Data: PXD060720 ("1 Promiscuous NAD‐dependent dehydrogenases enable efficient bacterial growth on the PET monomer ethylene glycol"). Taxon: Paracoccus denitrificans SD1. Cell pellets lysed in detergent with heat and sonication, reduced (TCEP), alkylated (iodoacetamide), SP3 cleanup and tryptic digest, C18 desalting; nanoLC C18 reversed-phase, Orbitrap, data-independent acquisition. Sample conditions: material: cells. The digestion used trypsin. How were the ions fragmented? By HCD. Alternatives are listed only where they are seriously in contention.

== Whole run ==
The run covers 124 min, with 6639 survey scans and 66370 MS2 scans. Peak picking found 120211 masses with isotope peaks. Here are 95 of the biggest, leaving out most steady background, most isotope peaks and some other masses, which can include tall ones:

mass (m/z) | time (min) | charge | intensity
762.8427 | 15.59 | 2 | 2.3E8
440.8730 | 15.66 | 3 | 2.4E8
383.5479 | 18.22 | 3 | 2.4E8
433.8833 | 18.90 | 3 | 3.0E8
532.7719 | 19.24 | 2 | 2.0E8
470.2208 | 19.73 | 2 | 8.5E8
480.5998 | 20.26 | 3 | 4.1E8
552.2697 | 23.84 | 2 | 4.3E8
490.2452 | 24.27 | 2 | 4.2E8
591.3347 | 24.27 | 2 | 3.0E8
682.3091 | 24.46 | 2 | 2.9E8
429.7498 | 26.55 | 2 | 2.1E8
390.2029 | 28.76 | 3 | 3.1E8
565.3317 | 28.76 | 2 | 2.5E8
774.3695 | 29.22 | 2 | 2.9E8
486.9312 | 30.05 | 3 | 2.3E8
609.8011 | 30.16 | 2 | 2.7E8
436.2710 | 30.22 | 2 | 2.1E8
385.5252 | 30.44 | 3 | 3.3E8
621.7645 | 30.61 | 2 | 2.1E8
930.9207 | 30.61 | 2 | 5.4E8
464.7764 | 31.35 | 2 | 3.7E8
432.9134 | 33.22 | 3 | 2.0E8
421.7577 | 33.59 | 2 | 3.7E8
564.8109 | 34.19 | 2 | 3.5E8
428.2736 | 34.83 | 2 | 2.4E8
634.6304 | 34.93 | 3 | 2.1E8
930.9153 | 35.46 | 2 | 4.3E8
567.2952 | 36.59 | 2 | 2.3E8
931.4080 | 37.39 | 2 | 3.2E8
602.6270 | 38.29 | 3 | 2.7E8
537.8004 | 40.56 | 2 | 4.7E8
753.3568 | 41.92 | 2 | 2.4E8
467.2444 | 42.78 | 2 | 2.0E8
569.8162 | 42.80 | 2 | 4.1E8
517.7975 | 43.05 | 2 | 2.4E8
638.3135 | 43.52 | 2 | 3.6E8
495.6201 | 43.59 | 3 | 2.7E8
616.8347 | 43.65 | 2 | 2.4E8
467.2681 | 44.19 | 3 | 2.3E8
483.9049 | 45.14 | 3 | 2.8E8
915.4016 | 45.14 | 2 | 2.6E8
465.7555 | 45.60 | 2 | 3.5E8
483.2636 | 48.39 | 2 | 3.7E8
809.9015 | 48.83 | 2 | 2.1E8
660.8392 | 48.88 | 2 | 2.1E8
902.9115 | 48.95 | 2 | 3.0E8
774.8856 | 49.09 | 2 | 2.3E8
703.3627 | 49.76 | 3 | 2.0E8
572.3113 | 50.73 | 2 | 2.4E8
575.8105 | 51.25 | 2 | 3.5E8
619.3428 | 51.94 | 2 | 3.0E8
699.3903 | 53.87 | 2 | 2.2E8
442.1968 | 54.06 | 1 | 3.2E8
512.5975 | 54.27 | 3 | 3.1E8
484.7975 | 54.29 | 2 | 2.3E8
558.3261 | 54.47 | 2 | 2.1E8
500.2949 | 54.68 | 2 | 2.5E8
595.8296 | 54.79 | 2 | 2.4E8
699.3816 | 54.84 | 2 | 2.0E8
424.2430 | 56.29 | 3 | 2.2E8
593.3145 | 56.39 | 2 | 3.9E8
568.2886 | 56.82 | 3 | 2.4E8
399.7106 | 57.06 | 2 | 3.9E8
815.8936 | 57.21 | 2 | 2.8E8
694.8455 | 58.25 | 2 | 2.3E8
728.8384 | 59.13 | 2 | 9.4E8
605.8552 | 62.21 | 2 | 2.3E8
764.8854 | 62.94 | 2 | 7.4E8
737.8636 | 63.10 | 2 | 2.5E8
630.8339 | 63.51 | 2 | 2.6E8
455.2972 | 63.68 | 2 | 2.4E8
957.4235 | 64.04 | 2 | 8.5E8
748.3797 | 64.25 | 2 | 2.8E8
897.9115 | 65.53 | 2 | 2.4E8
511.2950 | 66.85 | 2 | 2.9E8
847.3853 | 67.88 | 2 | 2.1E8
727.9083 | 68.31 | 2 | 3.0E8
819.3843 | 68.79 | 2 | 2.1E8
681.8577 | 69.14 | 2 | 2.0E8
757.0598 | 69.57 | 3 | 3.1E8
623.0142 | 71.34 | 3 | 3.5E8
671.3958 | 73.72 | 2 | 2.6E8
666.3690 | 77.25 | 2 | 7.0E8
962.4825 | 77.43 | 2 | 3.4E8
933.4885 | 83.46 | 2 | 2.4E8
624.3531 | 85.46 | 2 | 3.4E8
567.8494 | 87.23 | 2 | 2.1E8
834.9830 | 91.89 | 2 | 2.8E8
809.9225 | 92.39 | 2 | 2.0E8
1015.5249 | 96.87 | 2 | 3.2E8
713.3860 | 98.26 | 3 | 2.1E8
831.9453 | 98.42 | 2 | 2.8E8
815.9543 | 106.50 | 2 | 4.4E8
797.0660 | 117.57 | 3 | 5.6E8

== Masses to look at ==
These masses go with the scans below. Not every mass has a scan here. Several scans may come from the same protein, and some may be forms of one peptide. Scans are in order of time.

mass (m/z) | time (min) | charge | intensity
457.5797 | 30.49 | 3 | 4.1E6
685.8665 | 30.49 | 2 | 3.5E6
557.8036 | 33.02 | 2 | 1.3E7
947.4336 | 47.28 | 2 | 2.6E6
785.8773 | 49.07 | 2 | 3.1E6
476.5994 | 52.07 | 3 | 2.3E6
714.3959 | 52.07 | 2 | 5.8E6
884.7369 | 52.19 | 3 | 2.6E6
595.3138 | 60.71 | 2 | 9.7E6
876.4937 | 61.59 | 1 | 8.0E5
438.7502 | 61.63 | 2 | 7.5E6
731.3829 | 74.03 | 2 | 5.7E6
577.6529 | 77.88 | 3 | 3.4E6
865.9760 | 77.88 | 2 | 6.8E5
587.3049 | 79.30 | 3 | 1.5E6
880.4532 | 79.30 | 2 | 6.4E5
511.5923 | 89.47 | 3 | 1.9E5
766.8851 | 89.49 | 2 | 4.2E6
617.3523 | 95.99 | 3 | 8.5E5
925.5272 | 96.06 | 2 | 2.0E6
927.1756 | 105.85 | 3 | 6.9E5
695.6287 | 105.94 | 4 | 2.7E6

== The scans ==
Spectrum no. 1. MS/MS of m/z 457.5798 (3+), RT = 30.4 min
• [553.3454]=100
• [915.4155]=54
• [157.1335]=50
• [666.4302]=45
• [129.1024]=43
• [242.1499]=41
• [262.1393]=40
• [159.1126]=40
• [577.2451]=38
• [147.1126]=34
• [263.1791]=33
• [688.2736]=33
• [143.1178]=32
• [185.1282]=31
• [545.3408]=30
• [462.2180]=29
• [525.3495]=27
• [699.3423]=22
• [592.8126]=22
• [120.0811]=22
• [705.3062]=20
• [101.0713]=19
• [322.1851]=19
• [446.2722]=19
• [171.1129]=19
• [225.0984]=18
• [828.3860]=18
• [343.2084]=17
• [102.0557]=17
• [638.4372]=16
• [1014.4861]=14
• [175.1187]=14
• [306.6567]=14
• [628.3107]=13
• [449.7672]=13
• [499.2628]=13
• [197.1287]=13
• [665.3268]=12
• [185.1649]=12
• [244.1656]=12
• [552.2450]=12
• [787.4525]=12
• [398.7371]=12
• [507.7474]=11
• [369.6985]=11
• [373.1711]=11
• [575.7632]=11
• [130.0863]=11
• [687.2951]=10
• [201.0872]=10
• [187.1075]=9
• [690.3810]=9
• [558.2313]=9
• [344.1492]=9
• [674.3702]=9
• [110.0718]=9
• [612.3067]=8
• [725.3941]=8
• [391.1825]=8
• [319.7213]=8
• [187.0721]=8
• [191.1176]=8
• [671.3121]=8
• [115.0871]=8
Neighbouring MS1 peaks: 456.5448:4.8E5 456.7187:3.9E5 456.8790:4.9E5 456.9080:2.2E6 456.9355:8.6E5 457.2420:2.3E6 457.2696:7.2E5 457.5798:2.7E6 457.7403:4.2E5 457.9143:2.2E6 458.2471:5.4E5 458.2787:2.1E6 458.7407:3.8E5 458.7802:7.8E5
Peaks accounted for:
  147.1126 y1
  262.1393 y2
  391.1825 y3
  462.2180 y4
  577.2451 y5
  705.3062 y6
  592.8126 y10^2
  187.1075 b2
  343.2084 b3
  553.3454 b5
  666.4302 b6
  129.1024 y1-H2O
  130.0863 y1-NH3
  373.1711 y3-H2O
  687.2951 y6-H2O
  688.2736 y6-NH3
  344.1492 y6-H2O^2
  159.1126 a2
  525.3495 a5
  638.4372 a6
  101.0713 imm Q
  102.0557 imm E
Sequence: SVRPLLQDAEDK (0.99)
Protein: ParB-like partition protein (Pden_5036, A1BC52)

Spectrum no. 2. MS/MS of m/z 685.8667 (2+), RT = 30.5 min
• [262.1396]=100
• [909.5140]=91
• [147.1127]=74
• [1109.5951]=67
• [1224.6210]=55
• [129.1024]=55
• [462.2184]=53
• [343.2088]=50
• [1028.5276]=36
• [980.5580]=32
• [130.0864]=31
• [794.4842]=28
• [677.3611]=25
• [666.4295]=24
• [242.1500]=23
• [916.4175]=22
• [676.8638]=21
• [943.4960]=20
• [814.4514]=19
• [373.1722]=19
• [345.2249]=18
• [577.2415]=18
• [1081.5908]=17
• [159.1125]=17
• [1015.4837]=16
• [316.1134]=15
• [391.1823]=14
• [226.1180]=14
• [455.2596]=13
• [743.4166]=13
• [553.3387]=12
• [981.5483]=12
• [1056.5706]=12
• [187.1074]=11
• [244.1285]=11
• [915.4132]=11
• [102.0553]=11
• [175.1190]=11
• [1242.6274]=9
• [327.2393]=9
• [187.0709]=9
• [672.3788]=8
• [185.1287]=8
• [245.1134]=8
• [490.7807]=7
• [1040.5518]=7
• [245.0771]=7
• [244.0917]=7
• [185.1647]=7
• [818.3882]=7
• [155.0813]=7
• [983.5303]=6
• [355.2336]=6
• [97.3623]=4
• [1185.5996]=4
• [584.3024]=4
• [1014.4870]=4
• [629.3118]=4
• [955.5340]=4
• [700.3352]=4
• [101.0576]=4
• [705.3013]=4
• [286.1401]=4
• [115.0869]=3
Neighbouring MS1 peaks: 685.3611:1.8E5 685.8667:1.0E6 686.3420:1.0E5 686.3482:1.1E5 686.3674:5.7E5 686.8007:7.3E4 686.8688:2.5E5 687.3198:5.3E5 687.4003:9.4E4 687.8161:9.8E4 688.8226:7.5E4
Same neutral mass as scan 1, in a different charge state and at about the same time. Recurring here: scan 1's b3, b6, y1, y2, y3, y4, y5 and y6.
Peaks accounted for:
  147.1127 y1
  262.1396 y2
  391.1823 y3
  462.2184 y4
  577.2415 y5
  705.3013 y6
  818.3882 y7
  1028.5276 y9
  187.1074 b2
  343.2088 b3
  666.4295 b6
  794.4842 b7
  909.5140 b8
  455.2596 b8^2
  980.5580 b9
  490.7807 b9^2
  1109.5951 b10
  1224.6210 b11
  129.1024 y1-H2O
  130.0864 y1-NH3
  244.1285 y2-H2O
  245.1134 y2-NH3
  373.1722 y3-H2O
  584.3024 y10-NH3^2
  159.1125 a2
  676.8638 p-H2O^2
  242.1500 int LQ
  244.0917 int QD
  245.0771 int ED
  355.2336 int LLQ
  102.0553 imm E
  677.3611 p-H2O^2 iso1
Sequence: SVRPLLQDAEDK (0.99)
Protein: ParB-like partition protein (Pden_5036, A1BC52)
Probable second peptide in the scan: ADEIEAAGVQNVR (2+), giving y1 175.1190, b2 187.0709, b3 316.1134, y6 672.3788, y7 743.4166, y8 814.4514, y9 943.4960

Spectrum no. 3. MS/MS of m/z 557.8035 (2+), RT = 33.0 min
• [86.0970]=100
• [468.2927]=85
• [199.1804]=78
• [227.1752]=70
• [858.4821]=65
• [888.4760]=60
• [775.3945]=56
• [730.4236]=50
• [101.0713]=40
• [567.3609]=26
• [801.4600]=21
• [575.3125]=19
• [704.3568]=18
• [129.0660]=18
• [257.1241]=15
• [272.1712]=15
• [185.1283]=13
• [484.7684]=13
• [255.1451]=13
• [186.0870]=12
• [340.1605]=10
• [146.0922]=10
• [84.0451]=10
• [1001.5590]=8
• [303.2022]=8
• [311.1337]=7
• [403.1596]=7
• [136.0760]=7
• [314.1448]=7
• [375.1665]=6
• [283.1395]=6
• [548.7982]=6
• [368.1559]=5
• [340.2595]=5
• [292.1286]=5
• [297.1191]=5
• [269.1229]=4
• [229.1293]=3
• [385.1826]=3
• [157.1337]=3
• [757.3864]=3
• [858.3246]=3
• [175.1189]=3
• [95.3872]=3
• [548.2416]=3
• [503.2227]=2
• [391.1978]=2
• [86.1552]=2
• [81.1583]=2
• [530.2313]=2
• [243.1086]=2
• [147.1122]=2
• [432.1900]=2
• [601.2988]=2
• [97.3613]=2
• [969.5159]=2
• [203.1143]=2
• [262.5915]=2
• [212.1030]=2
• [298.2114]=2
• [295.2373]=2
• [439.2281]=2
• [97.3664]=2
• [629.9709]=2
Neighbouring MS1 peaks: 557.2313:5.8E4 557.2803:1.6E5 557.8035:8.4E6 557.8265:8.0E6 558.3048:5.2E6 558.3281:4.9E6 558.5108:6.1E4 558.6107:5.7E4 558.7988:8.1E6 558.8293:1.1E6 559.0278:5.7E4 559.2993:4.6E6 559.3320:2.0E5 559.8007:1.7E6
Peaks accounted for:
  175.1189 y1
  272.1712 y2
  468.2927 y4
  567.3609 y5
  730.4236 y6
  801.4600 y7
  858.4821 y8
  129.0660 b2
  257.1241 b3
  314.1448 b4
  385.1826 b5
  548.2416 b6
  255.1451 y2-NH3
  969.5159 y9-NH3
  297.1191 b4-NH3
  368.1559 b5-NH3
  530.2313 b6-H2O
  101.0713 a2
  229.1293 a3
  548.7982 p-H2O^2
  186.0870 int GQ
  243.1086 int GQG
  292.1286 int GAY
  391.1978 int GAYV
  84.0451 imm Q-NH3
  136.0760 imm Y
Sequence: AGQGAYVPVPR (0.99)
Protein: ParB-like partition protein (Pden_5036, A1BC52)
Probable second peptide in the scan: ILIAEGSQGVK (2+), giving y1 147.1122, b2 227.1752, y3 303.2022, b3 340.2595, y6 575.3125, y7 704.3568, y8 775.3945, y9 888.4760, y10 1001.5590

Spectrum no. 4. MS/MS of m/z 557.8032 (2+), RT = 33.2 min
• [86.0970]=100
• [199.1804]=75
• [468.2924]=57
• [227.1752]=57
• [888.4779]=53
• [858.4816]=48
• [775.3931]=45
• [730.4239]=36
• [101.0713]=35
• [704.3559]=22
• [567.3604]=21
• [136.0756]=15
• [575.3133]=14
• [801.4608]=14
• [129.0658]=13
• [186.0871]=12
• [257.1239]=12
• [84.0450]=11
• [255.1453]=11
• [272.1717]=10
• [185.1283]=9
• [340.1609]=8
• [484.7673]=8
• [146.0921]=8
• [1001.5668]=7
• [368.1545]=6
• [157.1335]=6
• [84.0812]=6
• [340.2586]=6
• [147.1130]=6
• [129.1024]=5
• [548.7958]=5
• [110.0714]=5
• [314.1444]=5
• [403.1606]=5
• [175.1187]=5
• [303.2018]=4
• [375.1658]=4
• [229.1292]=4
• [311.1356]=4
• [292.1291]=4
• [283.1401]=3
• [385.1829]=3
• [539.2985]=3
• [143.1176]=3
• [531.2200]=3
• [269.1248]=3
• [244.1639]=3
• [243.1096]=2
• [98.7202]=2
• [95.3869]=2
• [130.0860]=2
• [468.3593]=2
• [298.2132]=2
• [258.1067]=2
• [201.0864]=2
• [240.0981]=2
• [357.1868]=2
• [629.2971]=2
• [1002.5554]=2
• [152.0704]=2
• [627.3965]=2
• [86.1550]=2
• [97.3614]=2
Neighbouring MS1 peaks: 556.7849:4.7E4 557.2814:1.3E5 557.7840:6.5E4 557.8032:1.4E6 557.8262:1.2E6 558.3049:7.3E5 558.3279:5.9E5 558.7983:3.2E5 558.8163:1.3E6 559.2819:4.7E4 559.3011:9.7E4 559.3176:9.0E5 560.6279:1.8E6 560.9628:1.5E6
Same precursor as scan 3 and at about the same time. Shared peaks include scan 3's b5, y1, y2, y4, y5, y6, y7 and y8.
Peaks accounted for:
  175.1187 y1
  272.1717 y2
  468.2924 y4
  567.3604 y5
  730.4239 y6
  801.4608 y7
  858.4816 y8
  129.0658 b2
  257.1239 b3
  314.1444 b4
  385.1829 b5
  255.1453 y2-NH3
  240.0981 b3-NH3
  368.1545 b5-NH3
  531.2200 b6-NH3
  629.2971 b7-H2O
  101.0713 a2
  229.1292 a3
  357.1868 a5
  548.7958 p-H2O^2
  243.1096 int GQG
  292.1291 int GAY
  84.0450 imm Q-NH3
  136.0756 imm Y
Sequence: AGQGAYVPVPR (0.99)
Protein: ParB-like partition protein (Pden_5036, A1BC52)
Probable second peptide in the scan: ILIAEGSQGVK (2+), giving y1 147.1130, b2 227.1752, y3 303.2018, b3 340.2586, y6 575.3133, y7 704.3559, y8 775.3931, y9 888.4779, y10 1001.5668

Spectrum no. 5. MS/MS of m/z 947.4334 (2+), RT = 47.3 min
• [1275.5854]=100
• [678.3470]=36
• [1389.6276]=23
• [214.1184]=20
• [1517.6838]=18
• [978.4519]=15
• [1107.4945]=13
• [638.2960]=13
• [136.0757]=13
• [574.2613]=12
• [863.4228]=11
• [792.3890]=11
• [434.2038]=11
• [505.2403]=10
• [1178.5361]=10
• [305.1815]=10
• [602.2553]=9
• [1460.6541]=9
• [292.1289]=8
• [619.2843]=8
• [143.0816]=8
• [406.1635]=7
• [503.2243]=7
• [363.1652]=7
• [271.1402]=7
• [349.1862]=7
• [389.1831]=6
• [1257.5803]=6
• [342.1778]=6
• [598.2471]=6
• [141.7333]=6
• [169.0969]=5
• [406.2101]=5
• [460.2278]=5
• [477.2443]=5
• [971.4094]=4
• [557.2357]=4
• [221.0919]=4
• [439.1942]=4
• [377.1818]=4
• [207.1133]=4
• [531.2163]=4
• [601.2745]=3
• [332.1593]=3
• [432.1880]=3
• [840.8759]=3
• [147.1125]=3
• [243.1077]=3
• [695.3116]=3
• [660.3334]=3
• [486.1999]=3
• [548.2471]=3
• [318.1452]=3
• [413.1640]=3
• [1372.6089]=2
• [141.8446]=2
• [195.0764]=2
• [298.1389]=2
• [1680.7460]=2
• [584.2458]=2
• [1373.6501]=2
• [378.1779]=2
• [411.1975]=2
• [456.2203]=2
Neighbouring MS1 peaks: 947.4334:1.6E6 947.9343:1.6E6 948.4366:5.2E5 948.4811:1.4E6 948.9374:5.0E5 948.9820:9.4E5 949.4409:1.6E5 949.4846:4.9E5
Peaks accounted for:
  147.1125 y1
  305.1815 y3
  678.3470 y6
  792.3890 y7
  863.4228 y8
  978.4519 y9
  1107.4945 y10
  1178.5361 y11
  1275.5854 y12
  638.2960 y12^2
  1389.6276 y13
  695.3116 y13^2
  1517.6838 y15
  1680.7460 y16
  840.8759 y16^2
  143.0816 b2
  214.1184 b3
  377.1818 b4
  434.2038 b5
  505.2403 b6
  619.2843 b7
  1460.6541 b15
  660.3334 y6-H2O
  1257.5803 y12-H2O
  1372.6089 y13-NH3
  601.2745 b7-H2O
  602.2553 b7-NH3
  349.1862 a4
  406.2101 a5
  477.2443 a6
  169.0969 int PA
  221.0919 int YG
  243.1077 int GAN
  292.1289 int AYG
  298.1389 int PAE
  363.1652 int AAYG
  413.1640 int PAED
  598.2471 int PAEDAN
  136.0757 imm Y
Sequence: AAAYGANPAEDANPFEGTK (0.99)
Protein: ParB-like partition protein (Pden_5036, A1BC52)

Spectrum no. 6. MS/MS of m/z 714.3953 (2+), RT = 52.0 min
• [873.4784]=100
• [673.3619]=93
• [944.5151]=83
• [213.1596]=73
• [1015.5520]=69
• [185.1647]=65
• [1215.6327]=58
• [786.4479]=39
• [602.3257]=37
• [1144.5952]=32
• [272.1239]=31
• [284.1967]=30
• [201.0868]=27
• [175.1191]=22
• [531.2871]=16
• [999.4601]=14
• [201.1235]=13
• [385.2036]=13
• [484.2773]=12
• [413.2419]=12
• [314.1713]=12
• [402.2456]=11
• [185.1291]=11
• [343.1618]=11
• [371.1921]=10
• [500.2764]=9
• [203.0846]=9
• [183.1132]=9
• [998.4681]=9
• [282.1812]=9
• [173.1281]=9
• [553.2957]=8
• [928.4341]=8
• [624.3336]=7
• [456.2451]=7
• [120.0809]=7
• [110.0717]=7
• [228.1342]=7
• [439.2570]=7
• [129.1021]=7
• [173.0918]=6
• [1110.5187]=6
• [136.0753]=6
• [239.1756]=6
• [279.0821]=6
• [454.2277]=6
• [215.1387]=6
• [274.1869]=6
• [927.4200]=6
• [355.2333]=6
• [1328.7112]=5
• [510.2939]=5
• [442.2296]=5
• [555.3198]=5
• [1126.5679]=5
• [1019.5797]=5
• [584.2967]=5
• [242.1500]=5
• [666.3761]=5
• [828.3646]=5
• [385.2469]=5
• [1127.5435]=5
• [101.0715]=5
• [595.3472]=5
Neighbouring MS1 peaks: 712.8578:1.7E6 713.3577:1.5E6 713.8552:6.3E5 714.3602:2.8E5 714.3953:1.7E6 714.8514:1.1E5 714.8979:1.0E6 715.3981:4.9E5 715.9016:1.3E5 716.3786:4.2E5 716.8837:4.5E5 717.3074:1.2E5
Peaks accounted for:
  175.1191 y1
  274.1869 y2
  402.2456 y3
  531.2871 y4
  602.3257 y5
  673.3619 y6
  786.4479 y7
  873.4784 y8
  944.5151 y9
  1015.5520 y10
  1144.5952 y11
  1215.6327 y12
  1328.7112 y13
  213.1596 b2
  284.1967 b3
  413.2419 b4
  484.2773 b5
  624.3336 b7-H2O
  185.1647 a2
  385.2469 a4
  173.0918 int AE-CO
  173.1281 int SI-CO
  183.1132 int SI-H2O
  185.1291 int LA
  201.0868 int AE
  201.1235 int SI
  228.1342 int QV
  272.1239 int AEA
  314.1713 int LAE
  343.1618 int AEAA
  101.0715 imm Q
Sequence: VLAEAASIAAEQVR (0.99)
Protein: ParB-like partition protein (Pden_5036, A1BC52)

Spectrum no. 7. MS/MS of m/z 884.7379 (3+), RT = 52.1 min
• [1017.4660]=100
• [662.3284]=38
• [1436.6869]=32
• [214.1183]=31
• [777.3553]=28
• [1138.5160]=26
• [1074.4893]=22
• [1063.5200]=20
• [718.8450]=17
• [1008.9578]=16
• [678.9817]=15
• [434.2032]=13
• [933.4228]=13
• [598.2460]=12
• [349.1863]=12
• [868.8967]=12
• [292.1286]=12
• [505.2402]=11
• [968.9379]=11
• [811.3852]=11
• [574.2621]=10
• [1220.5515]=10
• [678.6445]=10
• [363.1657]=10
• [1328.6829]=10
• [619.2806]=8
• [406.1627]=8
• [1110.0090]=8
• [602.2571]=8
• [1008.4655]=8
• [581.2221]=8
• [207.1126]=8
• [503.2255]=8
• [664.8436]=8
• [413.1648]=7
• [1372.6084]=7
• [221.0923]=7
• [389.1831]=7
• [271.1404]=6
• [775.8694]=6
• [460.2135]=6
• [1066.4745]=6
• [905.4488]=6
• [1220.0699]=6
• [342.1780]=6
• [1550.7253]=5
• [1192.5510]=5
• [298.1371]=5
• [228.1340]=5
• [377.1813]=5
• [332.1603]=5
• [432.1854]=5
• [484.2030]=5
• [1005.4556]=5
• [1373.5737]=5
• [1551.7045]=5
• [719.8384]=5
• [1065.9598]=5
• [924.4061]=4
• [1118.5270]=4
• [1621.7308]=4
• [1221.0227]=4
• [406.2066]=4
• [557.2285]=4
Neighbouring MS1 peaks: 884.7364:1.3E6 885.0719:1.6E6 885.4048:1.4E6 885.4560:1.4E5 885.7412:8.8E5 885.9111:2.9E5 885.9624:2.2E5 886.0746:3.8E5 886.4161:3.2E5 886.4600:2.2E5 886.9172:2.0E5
Relative to scan 5, this peptide measures about 758.34 Da heavier. Recurring here: that scan's b3, b4, b5, b6 and b7. Moved by the same mass, divided by the ion's charge: scan 5's y1 to 905.4488 (y8 here), y3 to 1063.5200 (y10 here), y6 to 1436.6869 (y13 here), y7 to 1550.7253 (y14 here), y12^2 to 1017.4660 (y19^2 here).
Peaks accounted for:
  662.3284 y6
  777.3553 y7
  389.1831 y7^2
  905.4488 y8
  1063.5200 y10
  1192.5510 y11
  1436.6869 y13
  718.8450 y13^2
  1550.7253 y14
  775.8694 y14^2
  811.3852 y15^2
  868.8967 y16^2
  933.4228 y17^2
  968.9379 y18^2
  1017.4660 y19^2
  1074.4893 y20^2
  1110.0090 y21^2
  1138.5160 y22^2
  214.1183 b3
  377.1813 b4
  434.2032 b5
  505.2402 b6
  619.2806 b7
  924.4061 y17-H2O^2
  1008.4655 y19-H2O^2
  1008.9578 y19-NH3^2
  602.2571 b7-NH3
  349.1863 a4
  406.2066 a5
  221.0923 int YG
  292.1286 int AYG
  298.1371 int PAE
  363.1657 int AAYG
  413.1648 int PAED
  484.2030 int PAEDA
  598.2460 int PAEDAN
Sequence: AAAYGANPAEDANPFEGTKN[Deamidated]GMAVER (0.99)
Protein: ParB-like partition protein (Pden_5036, A1BC52)

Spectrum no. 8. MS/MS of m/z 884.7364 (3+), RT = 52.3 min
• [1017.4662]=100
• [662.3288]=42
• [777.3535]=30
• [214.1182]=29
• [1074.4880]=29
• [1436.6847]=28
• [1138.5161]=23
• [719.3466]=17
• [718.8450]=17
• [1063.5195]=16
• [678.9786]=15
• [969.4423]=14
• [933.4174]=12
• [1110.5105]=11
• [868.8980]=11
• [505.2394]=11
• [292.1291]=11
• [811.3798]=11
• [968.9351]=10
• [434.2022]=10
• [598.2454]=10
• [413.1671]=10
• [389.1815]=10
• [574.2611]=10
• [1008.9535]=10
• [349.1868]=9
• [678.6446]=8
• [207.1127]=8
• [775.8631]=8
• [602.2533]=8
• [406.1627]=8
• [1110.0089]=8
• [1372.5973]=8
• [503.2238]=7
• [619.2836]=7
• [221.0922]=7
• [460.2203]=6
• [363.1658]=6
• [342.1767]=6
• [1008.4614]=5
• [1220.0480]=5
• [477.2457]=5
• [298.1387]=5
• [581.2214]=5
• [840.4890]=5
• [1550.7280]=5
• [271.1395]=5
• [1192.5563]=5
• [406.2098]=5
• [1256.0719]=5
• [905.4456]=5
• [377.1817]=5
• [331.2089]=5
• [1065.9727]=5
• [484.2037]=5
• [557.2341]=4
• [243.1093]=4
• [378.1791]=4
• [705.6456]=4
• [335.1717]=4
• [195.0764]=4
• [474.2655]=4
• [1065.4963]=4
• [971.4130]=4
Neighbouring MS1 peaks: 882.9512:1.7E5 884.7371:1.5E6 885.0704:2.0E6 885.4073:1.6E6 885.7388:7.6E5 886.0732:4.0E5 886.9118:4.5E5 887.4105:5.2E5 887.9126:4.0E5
The same precursor as scan 7 and at about the same time. Shared peaks include scan 7's y15^2, y16^2, y17^2, y18^2, y19^2, y20^2, y21^2 and y22^2.
Peaks accounted for:
  474.2655 y4
  662.3288 y6
  777.3535 y7
  389.1815 y7^2
  905.4456 y8
  1063.5195 y10
  1192.5563 y11
  1436.6847 y13
  718.8450 y13^2
  1550.7280 y14
  775.8631 y14^2
  811.3798 y15^2
  868.8980 y16^2
  933.4174 y17^2
  968.9351 y18^2
  1017.4662 y19^2
  1074.4880 y20^2
  1110.0089 y21^2
  1138.5161 y22^2
  1220.0480 y23^2
  214.1182 b3
  377.1817 b4
  434.2022 b5
  505.2394 b6
  619.2836 b7
  1008.4614 y19-H2O^2
  1008.9535 y19-NH3^2
  1065.9727 y20-NH3^2
  602.2533 b7-NH3
  349.1868 a4
  406.2098 a5
  477.2457 a6
  221.0922 int YG
  243.1093 int GAN
  292.1291 int AYG
  298.1387 int PAE
  363.1658 int AAYG
  413.1671 int PAED
  484.2037 int PAEDA
  598.2454 int PAEDAN
  719.3466 y13^2 iso1
  969.4423 y18^2 iso1
  1110.5105 y21^2 iso1
Sequence: AAAYGANPAEDANPFEGTKN[Deamidated]GMAVER (0.99)
Protein: ParB-like partition protein (Pden_5036, A1BC52)

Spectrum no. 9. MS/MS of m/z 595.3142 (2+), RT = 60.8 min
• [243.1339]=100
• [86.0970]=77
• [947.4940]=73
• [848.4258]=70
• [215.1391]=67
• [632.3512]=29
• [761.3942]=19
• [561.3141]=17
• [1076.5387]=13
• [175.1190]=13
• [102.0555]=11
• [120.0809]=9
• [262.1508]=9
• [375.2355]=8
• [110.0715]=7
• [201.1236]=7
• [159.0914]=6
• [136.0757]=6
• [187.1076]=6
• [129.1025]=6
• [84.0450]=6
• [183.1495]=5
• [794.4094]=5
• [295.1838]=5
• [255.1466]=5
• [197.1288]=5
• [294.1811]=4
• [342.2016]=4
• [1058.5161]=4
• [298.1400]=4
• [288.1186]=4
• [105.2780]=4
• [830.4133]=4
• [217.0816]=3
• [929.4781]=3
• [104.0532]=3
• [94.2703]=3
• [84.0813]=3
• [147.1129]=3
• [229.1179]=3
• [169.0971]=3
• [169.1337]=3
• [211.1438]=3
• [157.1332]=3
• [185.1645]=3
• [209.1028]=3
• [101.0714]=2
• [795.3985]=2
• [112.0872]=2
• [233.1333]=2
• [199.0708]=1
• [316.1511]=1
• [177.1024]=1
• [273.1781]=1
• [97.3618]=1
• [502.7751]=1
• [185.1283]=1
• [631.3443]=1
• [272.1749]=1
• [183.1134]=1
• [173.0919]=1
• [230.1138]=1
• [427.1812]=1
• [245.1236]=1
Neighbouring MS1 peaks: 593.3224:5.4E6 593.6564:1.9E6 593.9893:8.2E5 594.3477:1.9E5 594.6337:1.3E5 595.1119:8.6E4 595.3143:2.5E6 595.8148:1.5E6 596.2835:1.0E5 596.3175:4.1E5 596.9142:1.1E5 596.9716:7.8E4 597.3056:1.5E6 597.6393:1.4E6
Peaks accounted for:
  175.1190 y1
  262.1508 y2
  375.2355 y3
  561.3141 y4
  632.3512 y5
  761.3942 y6
  848.4258 y7
  947.4940 y8
  1076.5387 y9
  243.1339 b2
  342.2016 b3
  245.1236 y2-NH3
  830.4133 y7-H2O
  929.4781 y8-H2O
  215.1391 a2
  169.0971 int VS-H2O
  183.1134 int LS-H2O
  187.1076 int VS
  199.0708 int SE-H2O
  201.1236 int LS
  217.0816 int SE
  229.1179 int EV
  288.1186 int SEA
  298.1400 int EVS-H2O
  316.1511 int EVS
  84.0450 imm E-H2O
  86.0970 imm L/I
  102.0555 imm E
  112.0872 imm R-NH3
  159.0914 imm W
Sequence: LEVSEAWLSR (0.99)
Protein: ParB-like partition protein (Pden_5036, A1BC52)

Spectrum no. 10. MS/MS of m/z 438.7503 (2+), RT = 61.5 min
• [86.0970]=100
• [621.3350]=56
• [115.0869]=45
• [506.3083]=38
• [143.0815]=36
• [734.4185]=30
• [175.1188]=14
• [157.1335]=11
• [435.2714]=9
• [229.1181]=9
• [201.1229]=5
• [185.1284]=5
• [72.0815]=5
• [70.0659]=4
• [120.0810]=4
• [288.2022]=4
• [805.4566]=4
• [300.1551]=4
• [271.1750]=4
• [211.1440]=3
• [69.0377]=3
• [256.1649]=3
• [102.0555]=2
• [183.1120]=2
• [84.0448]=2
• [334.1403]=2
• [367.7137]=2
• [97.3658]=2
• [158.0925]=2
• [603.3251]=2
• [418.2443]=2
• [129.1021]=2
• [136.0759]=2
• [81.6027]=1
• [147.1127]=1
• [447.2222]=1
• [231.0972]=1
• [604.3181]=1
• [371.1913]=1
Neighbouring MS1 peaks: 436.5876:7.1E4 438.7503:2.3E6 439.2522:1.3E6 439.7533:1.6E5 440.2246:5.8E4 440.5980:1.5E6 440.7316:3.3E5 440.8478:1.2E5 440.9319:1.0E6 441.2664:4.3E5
Peaks accounted for:
  175.1188 y1
  288.2022 y2
  435.2714 y3
  506.3083 y4
  621.3350 y5
  734.4185 y6
  367.7137 y6^2
  805.4566 y7
  143.0815 b2
  256.1649 b3
  371.1913 b4
  158.0925 y1-NH3
  271.1750 y2-NH3
  418.2443 y3-NH3
  603.3251 y5-H2O
  115.0869 a2
  157.1335 int AL-CO
  185.1284 int AL
  201.1229 int LD-CO
  229.1181 int LD
  300.1551 int ALD
  334.1403 int DAF
  447.2222 int LDAF
  86.0970 imm L/I
  120.0810 imm F
Sequence: AALDAFLR (0.99)
Protein: ParB-like partition protein (Pden_5036, A1BC52)

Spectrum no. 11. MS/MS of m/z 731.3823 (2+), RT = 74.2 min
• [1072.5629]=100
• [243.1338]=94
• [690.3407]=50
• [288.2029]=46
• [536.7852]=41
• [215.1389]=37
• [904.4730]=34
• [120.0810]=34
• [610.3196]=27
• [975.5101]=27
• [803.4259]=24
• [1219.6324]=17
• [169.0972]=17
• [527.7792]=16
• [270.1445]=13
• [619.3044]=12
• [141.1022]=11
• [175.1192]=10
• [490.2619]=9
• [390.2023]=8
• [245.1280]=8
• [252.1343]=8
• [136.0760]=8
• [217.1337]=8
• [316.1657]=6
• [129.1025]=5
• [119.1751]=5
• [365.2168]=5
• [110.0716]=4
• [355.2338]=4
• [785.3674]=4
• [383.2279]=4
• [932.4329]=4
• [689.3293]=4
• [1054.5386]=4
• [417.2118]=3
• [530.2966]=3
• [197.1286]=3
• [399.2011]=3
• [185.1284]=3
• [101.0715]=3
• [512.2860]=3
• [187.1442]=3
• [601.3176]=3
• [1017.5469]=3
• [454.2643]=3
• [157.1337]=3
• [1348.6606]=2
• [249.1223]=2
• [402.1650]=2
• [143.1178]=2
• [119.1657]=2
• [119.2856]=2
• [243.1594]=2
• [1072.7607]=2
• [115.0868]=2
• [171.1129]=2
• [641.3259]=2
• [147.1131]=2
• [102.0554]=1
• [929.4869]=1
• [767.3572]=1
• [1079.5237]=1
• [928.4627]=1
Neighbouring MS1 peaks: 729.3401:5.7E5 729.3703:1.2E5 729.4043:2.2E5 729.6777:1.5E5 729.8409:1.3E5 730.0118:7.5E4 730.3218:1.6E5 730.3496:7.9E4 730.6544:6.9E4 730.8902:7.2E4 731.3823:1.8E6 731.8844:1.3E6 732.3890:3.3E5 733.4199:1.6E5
Peaks accounted for:
  175.1192 y1
  288.2029 y2
  490.2619 y4
  619.3044 y5
  690.3407 y6
  803.4259 y7
  904.4730 y8
  975.5101 y9
  1072.5629 y10
  536.7852 y10^2
  1219.6324 y11
  610.3196 y11^2
  243.1338 b2
  390.2023 b3
  527.7792 y10-H2O^2
  601.3176 y11-H2O^2
  641.3259 b6-H2O
  215.1389 a2
  141.1022 int PA-CO
  157.1337 int IA-CO
  169.0972 int PA
  185.1284 int IA
  217.1337 int FP-CO
  245.1280 int FP
  252.1343 int PAT-H2O
  270.1445 int PAT
  316.1657 int FPA
  383.2279 int PATI
  417.2118 int FPAT
  454.2643 int PATIA
  102.0554 imm E
  120.0810 imm F
Sequence: LEFPATIAESDLR (0.99)
Protein: ParB-like partition protein (Pden_5036, A1BC52)

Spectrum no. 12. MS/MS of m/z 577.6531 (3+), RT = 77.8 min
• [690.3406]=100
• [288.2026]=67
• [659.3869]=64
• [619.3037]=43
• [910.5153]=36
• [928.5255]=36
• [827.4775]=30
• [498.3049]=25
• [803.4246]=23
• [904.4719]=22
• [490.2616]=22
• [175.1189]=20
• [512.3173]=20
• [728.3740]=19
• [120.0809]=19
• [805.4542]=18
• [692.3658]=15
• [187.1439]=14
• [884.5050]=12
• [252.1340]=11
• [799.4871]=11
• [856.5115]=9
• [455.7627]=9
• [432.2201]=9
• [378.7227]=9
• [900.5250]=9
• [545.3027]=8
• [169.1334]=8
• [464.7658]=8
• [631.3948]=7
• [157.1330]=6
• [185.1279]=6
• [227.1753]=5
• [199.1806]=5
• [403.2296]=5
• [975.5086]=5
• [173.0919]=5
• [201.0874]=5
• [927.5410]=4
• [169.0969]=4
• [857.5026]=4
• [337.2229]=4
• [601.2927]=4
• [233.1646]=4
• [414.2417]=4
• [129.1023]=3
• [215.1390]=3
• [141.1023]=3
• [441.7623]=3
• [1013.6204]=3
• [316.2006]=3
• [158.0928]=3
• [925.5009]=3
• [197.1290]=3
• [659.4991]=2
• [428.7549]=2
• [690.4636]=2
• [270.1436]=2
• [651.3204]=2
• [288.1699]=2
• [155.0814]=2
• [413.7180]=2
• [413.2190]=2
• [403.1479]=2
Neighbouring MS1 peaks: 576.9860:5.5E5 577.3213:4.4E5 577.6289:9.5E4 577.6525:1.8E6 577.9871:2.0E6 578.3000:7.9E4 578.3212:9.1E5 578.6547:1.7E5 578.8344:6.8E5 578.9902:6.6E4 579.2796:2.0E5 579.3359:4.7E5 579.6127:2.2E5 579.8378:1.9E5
Relative to scan 11, the neutral mass is about 269.19 Da heavier. The peaks in common include that scan's y1, y2, y4, y5, y6, y7, y8 and y9. Shifted by that mass: that scan's b2 to 512.3173 (b4 here), b3 to 659.3869 (b5 here).
Peaks accounted for:
  175.1189 y1
  288.2026 y2
  403.2296 y3
  490.2616 y4
  619.3037 y5
  690.3406 y6
  803.4246 y7
  904.4719 y8
  975.5086 y9
  512.3173 b4
  659.3869 b5
  378.7227 b6^2
  827.4775 b7
  414.2417 b7^2
  928.5255 b8
  464.7658 b8^2
  158.0928 y1-NH3
  601.2927 y5-H2O
  910.5153 b8-H2O
  455.7627 b8-H2O^2
  631.3948 a5
  799.4871 a7
  900.5250 a8
  141.1023 int PA-CO
  155.0814 int AT-H2O
  157.1330 int IA-CO
  169.0969 int PA
  173.0919 int AT
  185.1279 int IA
  187.1439 int TI-CO
  197.1290 int TI-H2O
  201.0874 int AE
  215.1390 int TI
  252.1340 int PAT-H2O
  270.1436 int PAT
  403.1479 int AESD
  120.0809 imm F
Sequence: IRLEFPATIAESDLR (0.99)
Protein: ParB-like partition protein (Pden_5036, A1BC52)

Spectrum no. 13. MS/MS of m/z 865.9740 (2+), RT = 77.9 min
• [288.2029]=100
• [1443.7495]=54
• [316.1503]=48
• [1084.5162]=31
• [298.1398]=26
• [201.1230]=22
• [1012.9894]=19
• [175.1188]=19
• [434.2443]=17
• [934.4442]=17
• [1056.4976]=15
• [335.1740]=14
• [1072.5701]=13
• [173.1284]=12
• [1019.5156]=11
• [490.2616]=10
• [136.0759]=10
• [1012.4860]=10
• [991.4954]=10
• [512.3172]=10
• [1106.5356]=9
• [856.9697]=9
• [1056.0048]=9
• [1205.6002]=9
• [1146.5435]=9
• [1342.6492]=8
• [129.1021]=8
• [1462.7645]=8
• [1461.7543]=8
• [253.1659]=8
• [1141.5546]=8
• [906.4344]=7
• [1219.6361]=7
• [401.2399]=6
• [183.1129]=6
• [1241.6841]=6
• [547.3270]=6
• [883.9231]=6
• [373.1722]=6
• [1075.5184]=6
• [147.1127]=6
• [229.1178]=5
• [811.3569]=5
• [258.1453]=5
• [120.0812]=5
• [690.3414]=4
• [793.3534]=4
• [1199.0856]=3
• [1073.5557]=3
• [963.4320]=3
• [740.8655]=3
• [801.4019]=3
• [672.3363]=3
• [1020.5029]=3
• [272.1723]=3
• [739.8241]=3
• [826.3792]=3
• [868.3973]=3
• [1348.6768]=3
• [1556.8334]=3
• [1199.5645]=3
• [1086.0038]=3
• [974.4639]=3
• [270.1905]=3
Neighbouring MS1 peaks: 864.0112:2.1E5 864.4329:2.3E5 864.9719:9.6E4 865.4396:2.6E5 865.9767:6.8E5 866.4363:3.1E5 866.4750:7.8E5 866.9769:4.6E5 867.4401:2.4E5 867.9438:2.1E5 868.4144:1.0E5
The same neutral mass as scan 12, in a different charge state and at about the same time. The peaks in common include scan 12's b4, y1, y2, y4 and y6.
Peaks accounted for:
  175.1188 y1
  288.2029 y2
  490.2616 y4
  690.3414 y6
  1072.5701 y10
  1219.6361 y11
  1348.6768 y12
  1461.7543 y13
  270.1905 b2
  512.3172 b4
  1241.6841 b11
  1443.7495 b13
  1556.8334 b14
  672.3363 y6-H2O
  253.1659 b2-NH3
  856.9697 p-H2O^2
  298.1398 int SDL-H2O
  316.1503 int SDL
  120.0812 imm F
  1462.7645 y13 iso1
Sequence: IRLEFPATIAESDLR (0.99)
Protein: ParB-like partition protein (Pden_5036, A1BC52)

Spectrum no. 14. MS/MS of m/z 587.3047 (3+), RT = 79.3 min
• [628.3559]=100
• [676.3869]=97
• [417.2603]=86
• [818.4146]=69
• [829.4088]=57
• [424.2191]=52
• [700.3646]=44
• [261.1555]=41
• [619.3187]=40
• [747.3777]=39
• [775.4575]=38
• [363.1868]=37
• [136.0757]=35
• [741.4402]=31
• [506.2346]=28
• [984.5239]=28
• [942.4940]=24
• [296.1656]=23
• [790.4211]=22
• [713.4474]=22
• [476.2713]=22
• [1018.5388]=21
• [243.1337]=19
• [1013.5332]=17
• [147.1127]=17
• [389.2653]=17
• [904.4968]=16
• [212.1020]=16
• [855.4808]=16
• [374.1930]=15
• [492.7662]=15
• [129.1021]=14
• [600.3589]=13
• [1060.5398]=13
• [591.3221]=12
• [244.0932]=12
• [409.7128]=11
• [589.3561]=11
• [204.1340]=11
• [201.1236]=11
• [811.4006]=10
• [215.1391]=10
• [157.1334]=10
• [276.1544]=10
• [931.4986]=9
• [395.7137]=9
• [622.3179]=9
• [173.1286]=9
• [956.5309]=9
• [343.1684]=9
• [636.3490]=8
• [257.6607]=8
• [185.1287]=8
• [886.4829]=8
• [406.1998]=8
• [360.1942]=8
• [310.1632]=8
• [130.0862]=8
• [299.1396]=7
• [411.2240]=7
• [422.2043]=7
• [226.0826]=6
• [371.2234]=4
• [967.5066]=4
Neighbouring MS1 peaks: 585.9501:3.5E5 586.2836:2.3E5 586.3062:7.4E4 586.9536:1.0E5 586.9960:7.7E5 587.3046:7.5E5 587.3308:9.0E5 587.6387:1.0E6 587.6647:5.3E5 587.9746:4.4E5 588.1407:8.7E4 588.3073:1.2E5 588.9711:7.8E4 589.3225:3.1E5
Peaks accounted for:
  147.1127 y1
  204.1340 y2
  261.1555 y3
  424.2191 y4
  700.3646 y6
  829.4088 y7
  942.4940 y8
  1013.5332 y9
  343.1684 b3
  506.2346 b4
  619.3187 b5
  310.1632 b5^2
  747.3777 b6
  374.1930 b6^2
  818.4146 b7
  409.7128 b7^2
  931.4986 b8
  1060.5398 b9
  129.1021 y1-H2O
  130.0862 y1-NH3
  811.4006 y7-H2O
  406.1998 y7-H2O^2
  591.3221 a5
  790.4211 a7
  157.1334 int AL-CO
  185.1287 int AL
  215.1391 int LE-CO
  243.1337 int LE
  136.0757 imm Y
Sequence: ARDYLQALELYYGGK (0.99)
Protein: ParB-like partition protein (Pden_5036, A1BC52)
Probable second peptide in the scan: RFLPNLNEVSLLSEK (3+), giving y2 276.1544, y3 363.1868, b3 417.2603, y4 476.2713, y5 589.3561, b5 628.3559, y6 676.3869, b6 741.4402, y7 775.4575, b7 855.4808, y8 904.4968, b8 984.5239, y9 1018.5388

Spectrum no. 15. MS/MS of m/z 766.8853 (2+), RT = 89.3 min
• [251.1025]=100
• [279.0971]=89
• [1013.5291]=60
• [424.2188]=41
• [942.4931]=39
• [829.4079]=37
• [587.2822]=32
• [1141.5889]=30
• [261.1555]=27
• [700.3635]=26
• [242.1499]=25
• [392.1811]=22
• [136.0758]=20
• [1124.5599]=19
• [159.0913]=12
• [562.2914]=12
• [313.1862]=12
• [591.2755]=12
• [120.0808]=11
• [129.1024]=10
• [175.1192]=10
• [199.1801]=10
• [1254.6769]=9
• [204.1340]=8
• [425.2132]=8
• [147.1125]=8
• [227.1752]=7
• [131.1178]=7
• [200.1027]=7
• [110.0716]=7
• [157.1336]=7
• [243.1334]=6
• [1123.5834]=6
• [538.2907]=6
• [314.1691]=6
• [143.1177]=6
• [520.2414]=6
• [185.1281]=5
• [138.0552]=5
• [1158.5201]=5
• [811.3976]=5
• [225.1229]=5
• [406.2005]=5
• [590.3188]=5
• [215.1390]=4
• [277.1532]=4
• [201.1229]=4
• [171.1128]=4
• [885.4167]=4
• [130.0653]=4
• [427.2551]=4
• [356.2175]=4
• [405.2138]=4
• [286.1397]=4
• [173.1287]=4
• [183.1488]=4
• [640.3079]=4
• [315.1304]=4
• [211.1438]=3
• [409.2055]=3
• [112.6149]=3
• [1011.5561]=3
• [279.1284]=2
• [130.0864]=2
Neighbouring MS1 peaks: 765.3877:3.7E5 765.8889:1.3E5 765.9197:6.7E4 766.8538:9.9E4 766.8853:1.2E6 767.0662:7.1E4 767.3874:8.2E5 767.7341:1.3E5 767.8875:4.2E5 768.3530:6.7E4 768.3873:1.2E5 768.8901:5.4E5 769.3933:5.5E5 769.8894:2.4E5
Against scan 14, the neutral mass is about 227.14 Da lighter. The peaks in common include scan 14's y1, y2, y3, y4, y6, y7, y8 and y9. Shifted by that mass: that scan's b4 to 279.0971 (b2 here), b5 to 392.1811 (b3 here), b6 to 520.2414 (b4 here), b7 to 591.2755 (b5 here).
Peaks accounted for:
  147.1125 y1
  204.1340 y2
  261.1555 y3
  424.2188 y4
  587.2822 y5
  700.3635 y6
  829.4079 y7
  942.4931 y8
  1013.5291 y9
  1141.5889 y10
  1254.6769 y11
  279.0971 b2
  392.1811 b3
  520.2414 b4
  591.2755 b5
  129.1024 y1-H2O
  130.0864 y1-NH3
  811.3976 y7-H2O
  406.2005 y7-H2O^2
  1123.5834 y10-H2O
  1124.5599 y10-NH3
  562.2914 y10-H2O^2
  251.1025 a2
  157.1336 int AL-CO
  185.1281 int AL
  200.1027 int QA
  215.1390 int LE-CO
  225.1229 int LE-H2O
  242.1499 int LQ
  243.1334 int LE
  277.1532 int YL
  313.1862 int LQA
  314.1691 int ALE
  356.2175 int LEL
  405.2138 int YLQ
  427.2551 int ALEL
  136.0758 imm Y
Sequence: DYLQALELYYGGK (0.99)
Protein: ParB-like partition protein (Pden_5036, A1BC52)

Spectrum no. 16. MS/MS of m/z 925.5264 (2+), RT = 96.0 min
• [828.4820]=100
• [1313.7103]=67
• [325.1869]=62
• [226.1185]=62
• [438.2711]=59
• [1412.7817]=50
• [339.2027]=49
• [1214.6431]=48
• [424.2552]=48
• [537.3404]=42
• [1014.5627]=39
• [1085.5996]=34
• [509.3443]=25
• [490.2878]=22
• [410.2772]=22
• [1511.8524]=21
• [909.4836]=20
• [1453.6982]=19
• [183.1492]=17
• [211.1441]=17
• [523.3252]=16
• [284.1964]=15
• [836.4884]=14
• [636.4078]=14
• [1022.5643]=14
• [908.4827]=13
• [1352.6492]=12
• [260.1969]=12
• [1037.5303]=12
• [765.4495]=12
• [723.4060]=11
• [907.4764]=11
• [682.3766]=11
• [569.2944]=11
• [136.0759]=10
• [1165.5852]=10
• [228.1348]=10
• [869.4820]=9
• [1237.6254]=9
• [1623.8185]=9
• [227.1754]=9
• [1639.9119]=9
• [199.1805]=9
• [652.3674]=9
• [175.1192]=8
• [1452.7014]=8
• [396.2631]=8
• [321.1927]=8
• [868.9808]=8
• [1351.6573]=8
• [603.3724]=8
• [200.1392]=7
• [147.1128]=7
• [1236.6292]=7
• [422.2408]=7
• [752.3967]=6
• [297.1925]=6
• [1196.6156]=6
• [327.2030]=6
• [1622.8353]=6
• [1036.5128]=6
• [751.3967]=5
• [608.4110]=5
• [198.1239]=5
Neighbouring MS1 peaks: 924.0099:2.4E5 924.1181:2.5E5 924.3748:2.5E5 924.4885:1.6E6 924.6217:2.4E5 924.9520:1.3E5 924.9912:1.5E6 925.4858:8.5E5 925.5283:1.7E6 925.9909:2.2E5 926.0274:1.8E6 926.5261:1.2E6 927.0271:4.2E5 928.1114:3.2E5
Peaks accounted for:
  147.1128 y1
  260.1969 y2
  490.2878 y4
  603.3724 y5
  828.4820 y7
  1014.5627 y8
  1085.5996 y9
  1214.6431 y10
  1313.7103 y11
  1412.7817 y12
  1511.8524 y13
  1639.9119 y14
  868.9808 y15^2
  211.1441 b2
  339.2027 b3
  438.2711 b4
  537.3404 b5
  636.4078 b6
  765.4495 b7
  836.4884 b8
  1022.5643 b9
  321.1927 b3-H2O
  183.1492 a2
  410.2772 a4
  509.3443 a5
  608.4110 a6
  198.1239 int PQ-CO
  200.1392 int QV-CO
  226.1185 int PQ
  228.1348 int QV
  325.1869 int PQV
  327.2030 int QVV
  424.2552 int PQVV
  523.3252 int PQVVV
  569.2944 int PQITE
  652.3674 int PQVVVE
  682.3766 int PQITEI
  869.4820 y15^2 iso1
Sequence: LPQVVVEAWPQITEIK (0.99)
Protein: ParB-like partition protein (Pden_5036, A1BC52)

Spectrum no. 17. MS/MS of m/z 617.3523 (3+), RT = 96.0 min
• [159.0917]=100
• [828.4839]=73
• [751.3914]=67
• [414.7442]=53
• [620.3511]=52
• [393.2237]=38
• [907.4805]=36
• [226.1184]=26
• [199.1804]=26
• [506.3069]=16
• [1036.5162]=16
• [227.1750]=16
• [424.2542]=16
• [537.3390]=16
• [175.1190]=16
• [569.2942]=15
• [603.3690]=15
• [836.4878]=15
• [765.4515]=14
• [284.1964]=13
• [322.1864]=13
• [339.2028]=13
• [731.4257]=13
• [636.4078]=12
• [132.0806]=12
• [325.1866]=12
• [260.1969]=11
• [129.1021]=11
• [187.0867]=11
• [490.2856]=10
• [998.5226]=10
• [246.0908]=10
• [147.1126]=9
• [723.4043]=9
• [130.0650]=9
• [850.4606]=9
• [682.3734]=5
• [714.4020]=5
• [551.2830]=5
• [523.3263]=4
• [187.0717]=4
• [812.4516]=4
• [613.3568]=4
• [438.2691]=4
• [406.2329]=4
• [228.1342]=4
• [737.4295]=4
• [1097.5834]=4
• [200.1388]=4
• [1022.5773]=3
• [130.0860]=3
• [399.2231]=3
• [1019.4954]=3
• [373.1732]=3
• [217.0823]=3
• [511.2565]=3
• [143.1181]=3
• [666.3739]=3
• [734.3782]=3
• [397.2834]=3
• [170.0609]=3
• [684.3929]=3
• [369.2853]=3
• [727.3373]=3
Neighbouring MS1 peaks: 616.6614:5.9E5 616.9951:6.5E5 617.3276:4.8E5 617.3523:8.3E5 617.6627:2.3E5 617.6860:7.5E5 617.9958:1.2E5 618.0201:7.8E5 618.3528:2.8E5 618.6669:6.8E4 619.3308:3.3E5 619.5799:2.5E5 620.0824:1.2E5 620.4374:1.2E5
Same neutral mass as scan 16, at another charge and at about the same time. Recurring here: scan 16's b6, b7, b8, y1, y2, y4, y5 and y7.
Peaks accounted for:
  147.1126 y1
  260.1969 y2
  490.2856 y4
  603.3690 y5
  731.4257 y6
  828.4839 y7
  414.7442 y7^2
  339.2028 b3
  438.2691 b4
  537.3390 b5
  636.4078 b6
  765.4515 b7
  836.4878 b8
  129.1021 y1-H2O
  130.0860 y1-NH3
  714.4020 y6-NH3
  406.2329 y7-NH3^2
  200.1388 int QV-CO
  226.1184 int PQ
  228.1342 int QV
  325.1866 int PQV
  399.2231 int VVEA
  424.2542 int PQVV
  523.3263 int PQVVV
  569.2942 int PQITE
  682.3734 int PQITEI
  159.0917 imm W
Sequence: LPQVVVEAWPQITEIK (0.99)
Protein: ParB-like partition protein (Pden_5036, A1BC52)
Probable second peptide in the scan: LLGLTDAQEGVMNIAFR (3+), giving y1 175.1190, b2 227.1750, b3 284.1964, y2 322.1864, y3 393.2237, b4 397.2834, y4 506.3069, b6 613.3568, y5 620.3511, b7 684.3929, y6 751.3914, b8 812.4516, y7 850.4606, y8 907.4805, b11 1097.5834

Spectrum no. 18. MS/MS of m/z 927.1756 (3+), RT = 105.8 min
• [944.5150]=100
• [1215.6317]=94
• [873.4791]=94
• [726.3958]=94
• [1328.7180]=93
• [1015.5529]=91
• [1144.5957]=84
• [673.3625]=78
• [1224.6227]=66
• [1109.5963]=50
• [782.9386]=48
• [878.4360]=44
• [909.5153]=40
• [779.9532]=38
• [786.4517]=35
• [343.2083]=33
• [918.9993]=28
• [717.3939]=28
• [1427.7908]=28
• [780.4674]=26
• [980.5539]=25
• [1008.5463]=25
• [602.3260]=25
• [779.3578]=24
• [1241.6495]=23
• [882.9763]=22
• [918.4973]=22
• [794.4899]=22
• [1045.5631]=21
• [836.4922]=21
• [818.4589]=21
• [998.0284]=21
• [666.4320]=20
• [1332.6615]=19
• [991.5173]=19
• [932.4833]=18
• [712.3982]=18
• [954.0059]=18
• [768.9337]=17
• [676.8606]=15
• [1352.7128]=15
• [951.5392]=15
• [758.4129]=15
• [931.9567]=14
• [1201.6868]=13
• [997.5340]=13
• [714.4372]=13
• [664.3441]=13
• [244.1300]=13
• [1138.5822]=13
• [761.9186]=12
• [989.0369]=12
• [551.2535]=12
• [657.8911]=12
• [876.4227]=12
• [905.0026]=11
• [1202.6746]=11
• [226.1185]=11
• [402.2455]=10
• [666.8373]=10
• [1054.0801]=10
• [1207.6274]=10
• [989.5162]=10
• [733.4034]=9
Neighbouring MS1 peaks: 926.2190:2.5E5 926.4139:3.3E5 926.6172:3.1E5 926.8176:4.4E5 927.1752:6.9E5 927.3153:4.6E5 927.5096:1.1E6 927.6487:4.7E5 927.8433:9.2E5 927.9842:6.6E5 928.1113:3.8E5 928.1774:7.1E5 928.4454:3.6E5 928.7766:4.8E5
Relative to scan 6, this peptide measures about 1351.73 Da heavier. Shared peaks include scan 6's y6, y7, y8, y9, y10, y11, y12 and y13.
Peaks accounted for:
  402.2455 y3
  602.3260 y5
  673.3625 y6
  786.4517 y7
  873.4791 y8
  944.5150 y9
  1015.5529 y10
  1144.5957 y11
  1215.6317 y12
  1328.7180 y13
  1427.7908 y14
  343.2083 b3
  666.4320 b6
  794.4899 b7
  909.5153 b8
  980.5539 b9
  1109.5963 b10
  1224.6227 b11
  1352.7128 b12
  676.8606 b12^2
  726.3958 b13^2
  782.9386 b14^2
  818.4589 b15^2
  882.9763 b16^2
  918.4973 b17^2
  997.5340 b19^2
  1054.0801 b20^2
  717.3939 b13-H2O^2
  1045.5631 b20-NH3^2
  244.1300 int DK
  918.9993 b17^2 iso1
  998.0284 b19^2 iso1
Sequence: SVRPLLQDAEDKVLAEAASIAAEQVR (0.90)
Protein: ParB-like partition protein (Pden_5036, A1BC52)

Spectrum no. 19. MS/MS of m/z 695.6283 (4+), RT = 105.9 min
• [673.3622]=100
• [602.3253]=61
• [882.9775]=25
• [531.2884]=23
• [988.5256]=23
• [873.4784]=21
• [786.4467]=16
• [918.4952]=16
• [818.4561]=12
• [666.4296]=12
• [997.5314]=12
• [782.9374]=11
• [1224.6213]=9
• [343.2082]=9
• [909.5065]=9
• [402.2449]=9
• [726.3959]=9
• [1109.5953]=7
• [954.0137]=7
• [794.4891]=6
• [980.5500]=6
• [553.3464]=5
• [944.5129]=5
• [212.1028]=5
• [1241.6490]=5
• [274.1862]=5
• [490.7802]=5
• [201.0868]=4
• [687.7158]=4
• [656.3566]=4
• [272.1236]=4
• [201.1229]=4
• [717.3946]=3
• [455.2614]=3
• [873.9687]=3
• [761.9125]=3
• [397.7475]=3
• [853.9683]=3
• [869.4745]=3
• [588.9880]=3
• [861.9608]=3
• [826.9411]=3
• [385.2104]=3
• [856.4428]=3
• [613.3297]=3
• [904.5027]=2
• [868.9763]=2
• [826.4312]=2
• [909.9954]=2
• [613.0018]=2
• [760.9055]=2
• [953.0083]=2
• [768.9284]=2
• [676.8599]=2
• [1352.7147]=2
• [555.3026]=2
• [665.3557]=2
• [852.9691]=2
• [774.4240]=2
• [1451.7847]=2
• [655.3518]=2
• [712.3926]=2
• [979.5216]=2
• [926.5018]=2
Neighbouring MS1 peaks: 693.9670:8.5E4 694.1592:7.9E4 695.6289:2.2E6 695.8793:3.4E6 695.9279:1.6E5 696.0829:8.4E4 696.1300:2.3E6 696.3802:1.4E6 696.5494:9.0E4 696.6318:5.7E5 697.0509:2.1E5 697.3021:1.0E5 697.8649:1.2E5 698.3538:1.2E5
Same neutral mass as scan 18, at another charge and at about the same time. Shared peaks include that scan's b17^2, b19^2, y3, y5, y6, y7, y8 and y9.
Peaks accounted for:
  274.1862 y2
  402.2449 y3
  531.2884 y4
  602.3253 y5
  673.3622 y6
  786.4467 y7
  873.4784 y8
  944.5129 y9
  343.2082 b3
  553.3464 b5
  666.4296 b6
  794.4891 b7
  397.7475 b7^2
  909.5065 b8
  455.2614 b8^2
  980.5500 b9
  490.7802 b9^2
  1109.5953 b10
  555.3026 b10^2
  1224.6213 b11
  1352.7147 b12
  676.8599 b12^2
  1451.7847 b13
  726.3959 b13^2
  782.9374 b14^2
  818.4561 b15^2
  882.9775 b16^2
  588.9880 b16^3
  918.4952 b17^2
  954.0137 b18^2
  997.5314 b19^2
  665.3557 b19^3
  655.3518 y6-H2O
  385.2104 y7-NH3^2
  926.5018 y9-H2O
  717.3946 b13-H2O^2
  774.4240 b14-NH3^2
  873.9687 b16-H2O^2
  988.5256 b19-H2O^2
  201.0868 int AE
  201.1229 int SI
  272.1236 int AEA
Sequence: SVRPLLQDAEDKVLAEAASIAAEQVR (0.99)
Protein: ParB-like partition protein (Pden_5036, A1BC52)

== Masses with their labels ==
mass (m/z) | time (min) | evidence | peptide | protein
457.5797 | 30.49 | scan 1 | SVRPLLQDAEDK | ParB-like partition protein (A1BC52)
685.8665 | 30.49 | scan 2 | SVRPLLQDAEDK | ParB-like partition protein (A1BC52)
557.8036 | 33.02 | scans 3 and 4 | AGQGAYVPVPR | ParB-like partition protein (A1BC52)
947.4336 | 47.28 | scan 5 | AAAYGANPAEDANPFEGTK | ParB-like partition protein (A1BC52)
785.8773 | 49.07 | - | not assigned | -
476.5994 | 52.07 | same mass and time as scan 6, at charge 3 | VLAEAASIAAEQVR | ParB-like partition protein (A1BC52)
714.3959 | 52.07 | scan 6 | VLAEAASIAAEQVR | ParB-like partition protein (A1BC52)
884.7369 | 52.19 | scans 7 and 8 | AAAYGANPAEDANPFEGTKN[Deamidated]GMAVER | ParB-like partition protein (A1BC52)
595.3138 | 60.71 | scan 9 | LEVSEAWLSR | ParB-like partition protein (A1BC52)
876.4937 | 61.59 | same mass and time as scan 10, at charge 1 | AALDAFLR | ParB-like partition protein (A1BC52)
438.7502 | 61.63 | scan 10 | AALDAFLR | ParB-like partition protein (A1BC52)
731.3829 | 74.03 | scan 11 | LEFPATIAESDLR | ParB-like partition protein (A1BC52)
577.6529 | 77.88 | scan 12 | IRLEFPATIAESDLR | ParB-like partition protein (A1BC52)
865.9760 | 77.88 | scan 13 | IRLEFPATIAESDLR | ParB-like partition protein (A1BC52)
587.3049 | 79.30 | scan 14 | ARDYLQALELYYGGK | ParB-like partition protein (A1BC52)
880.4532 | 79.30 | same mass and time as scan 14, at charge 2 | ARDYLQALELYYGGK | ParB-like partition protein (A1BC52)
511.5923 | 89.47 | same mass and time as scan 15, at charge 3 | DYLQALELYYGGK | ParB-like partition protein (A1BC52)
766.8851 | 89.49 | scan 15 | DYLQALELYYGGK | ParB-like partition protein (A1BC52)
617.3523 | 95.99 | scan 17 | LPQVVVEAWPQITEIK | ParB-like partition protein (A1BC52)
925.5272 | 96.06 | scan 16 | LPQVVVEAWPQITEIK | ParB-like partition protein (A1BC52)
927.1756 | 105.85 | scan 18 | SVRPLLQDAEDKVLAEAASIAAEQVR | ParB-like partition protein (A1BC52)
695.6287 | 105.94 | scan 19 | SVRPLLQDAEDKVLAEAASIAAEQVR | ParB-like partition protein (A1BC52)

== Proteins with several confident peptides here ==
- Scans 1, 2, 3, 4, 5, 6, 7, 8, 9, 10, 11, 12, 13, 14, 15, 16, 17, 18 and 19: 13 peptides of ParB-like partition protein (Pden_5036, A1BC52). These scans cover residues 160-174, 182-191, 198-213, 219-244, 247-257, 264-289 and 294-316 of its 321 residues.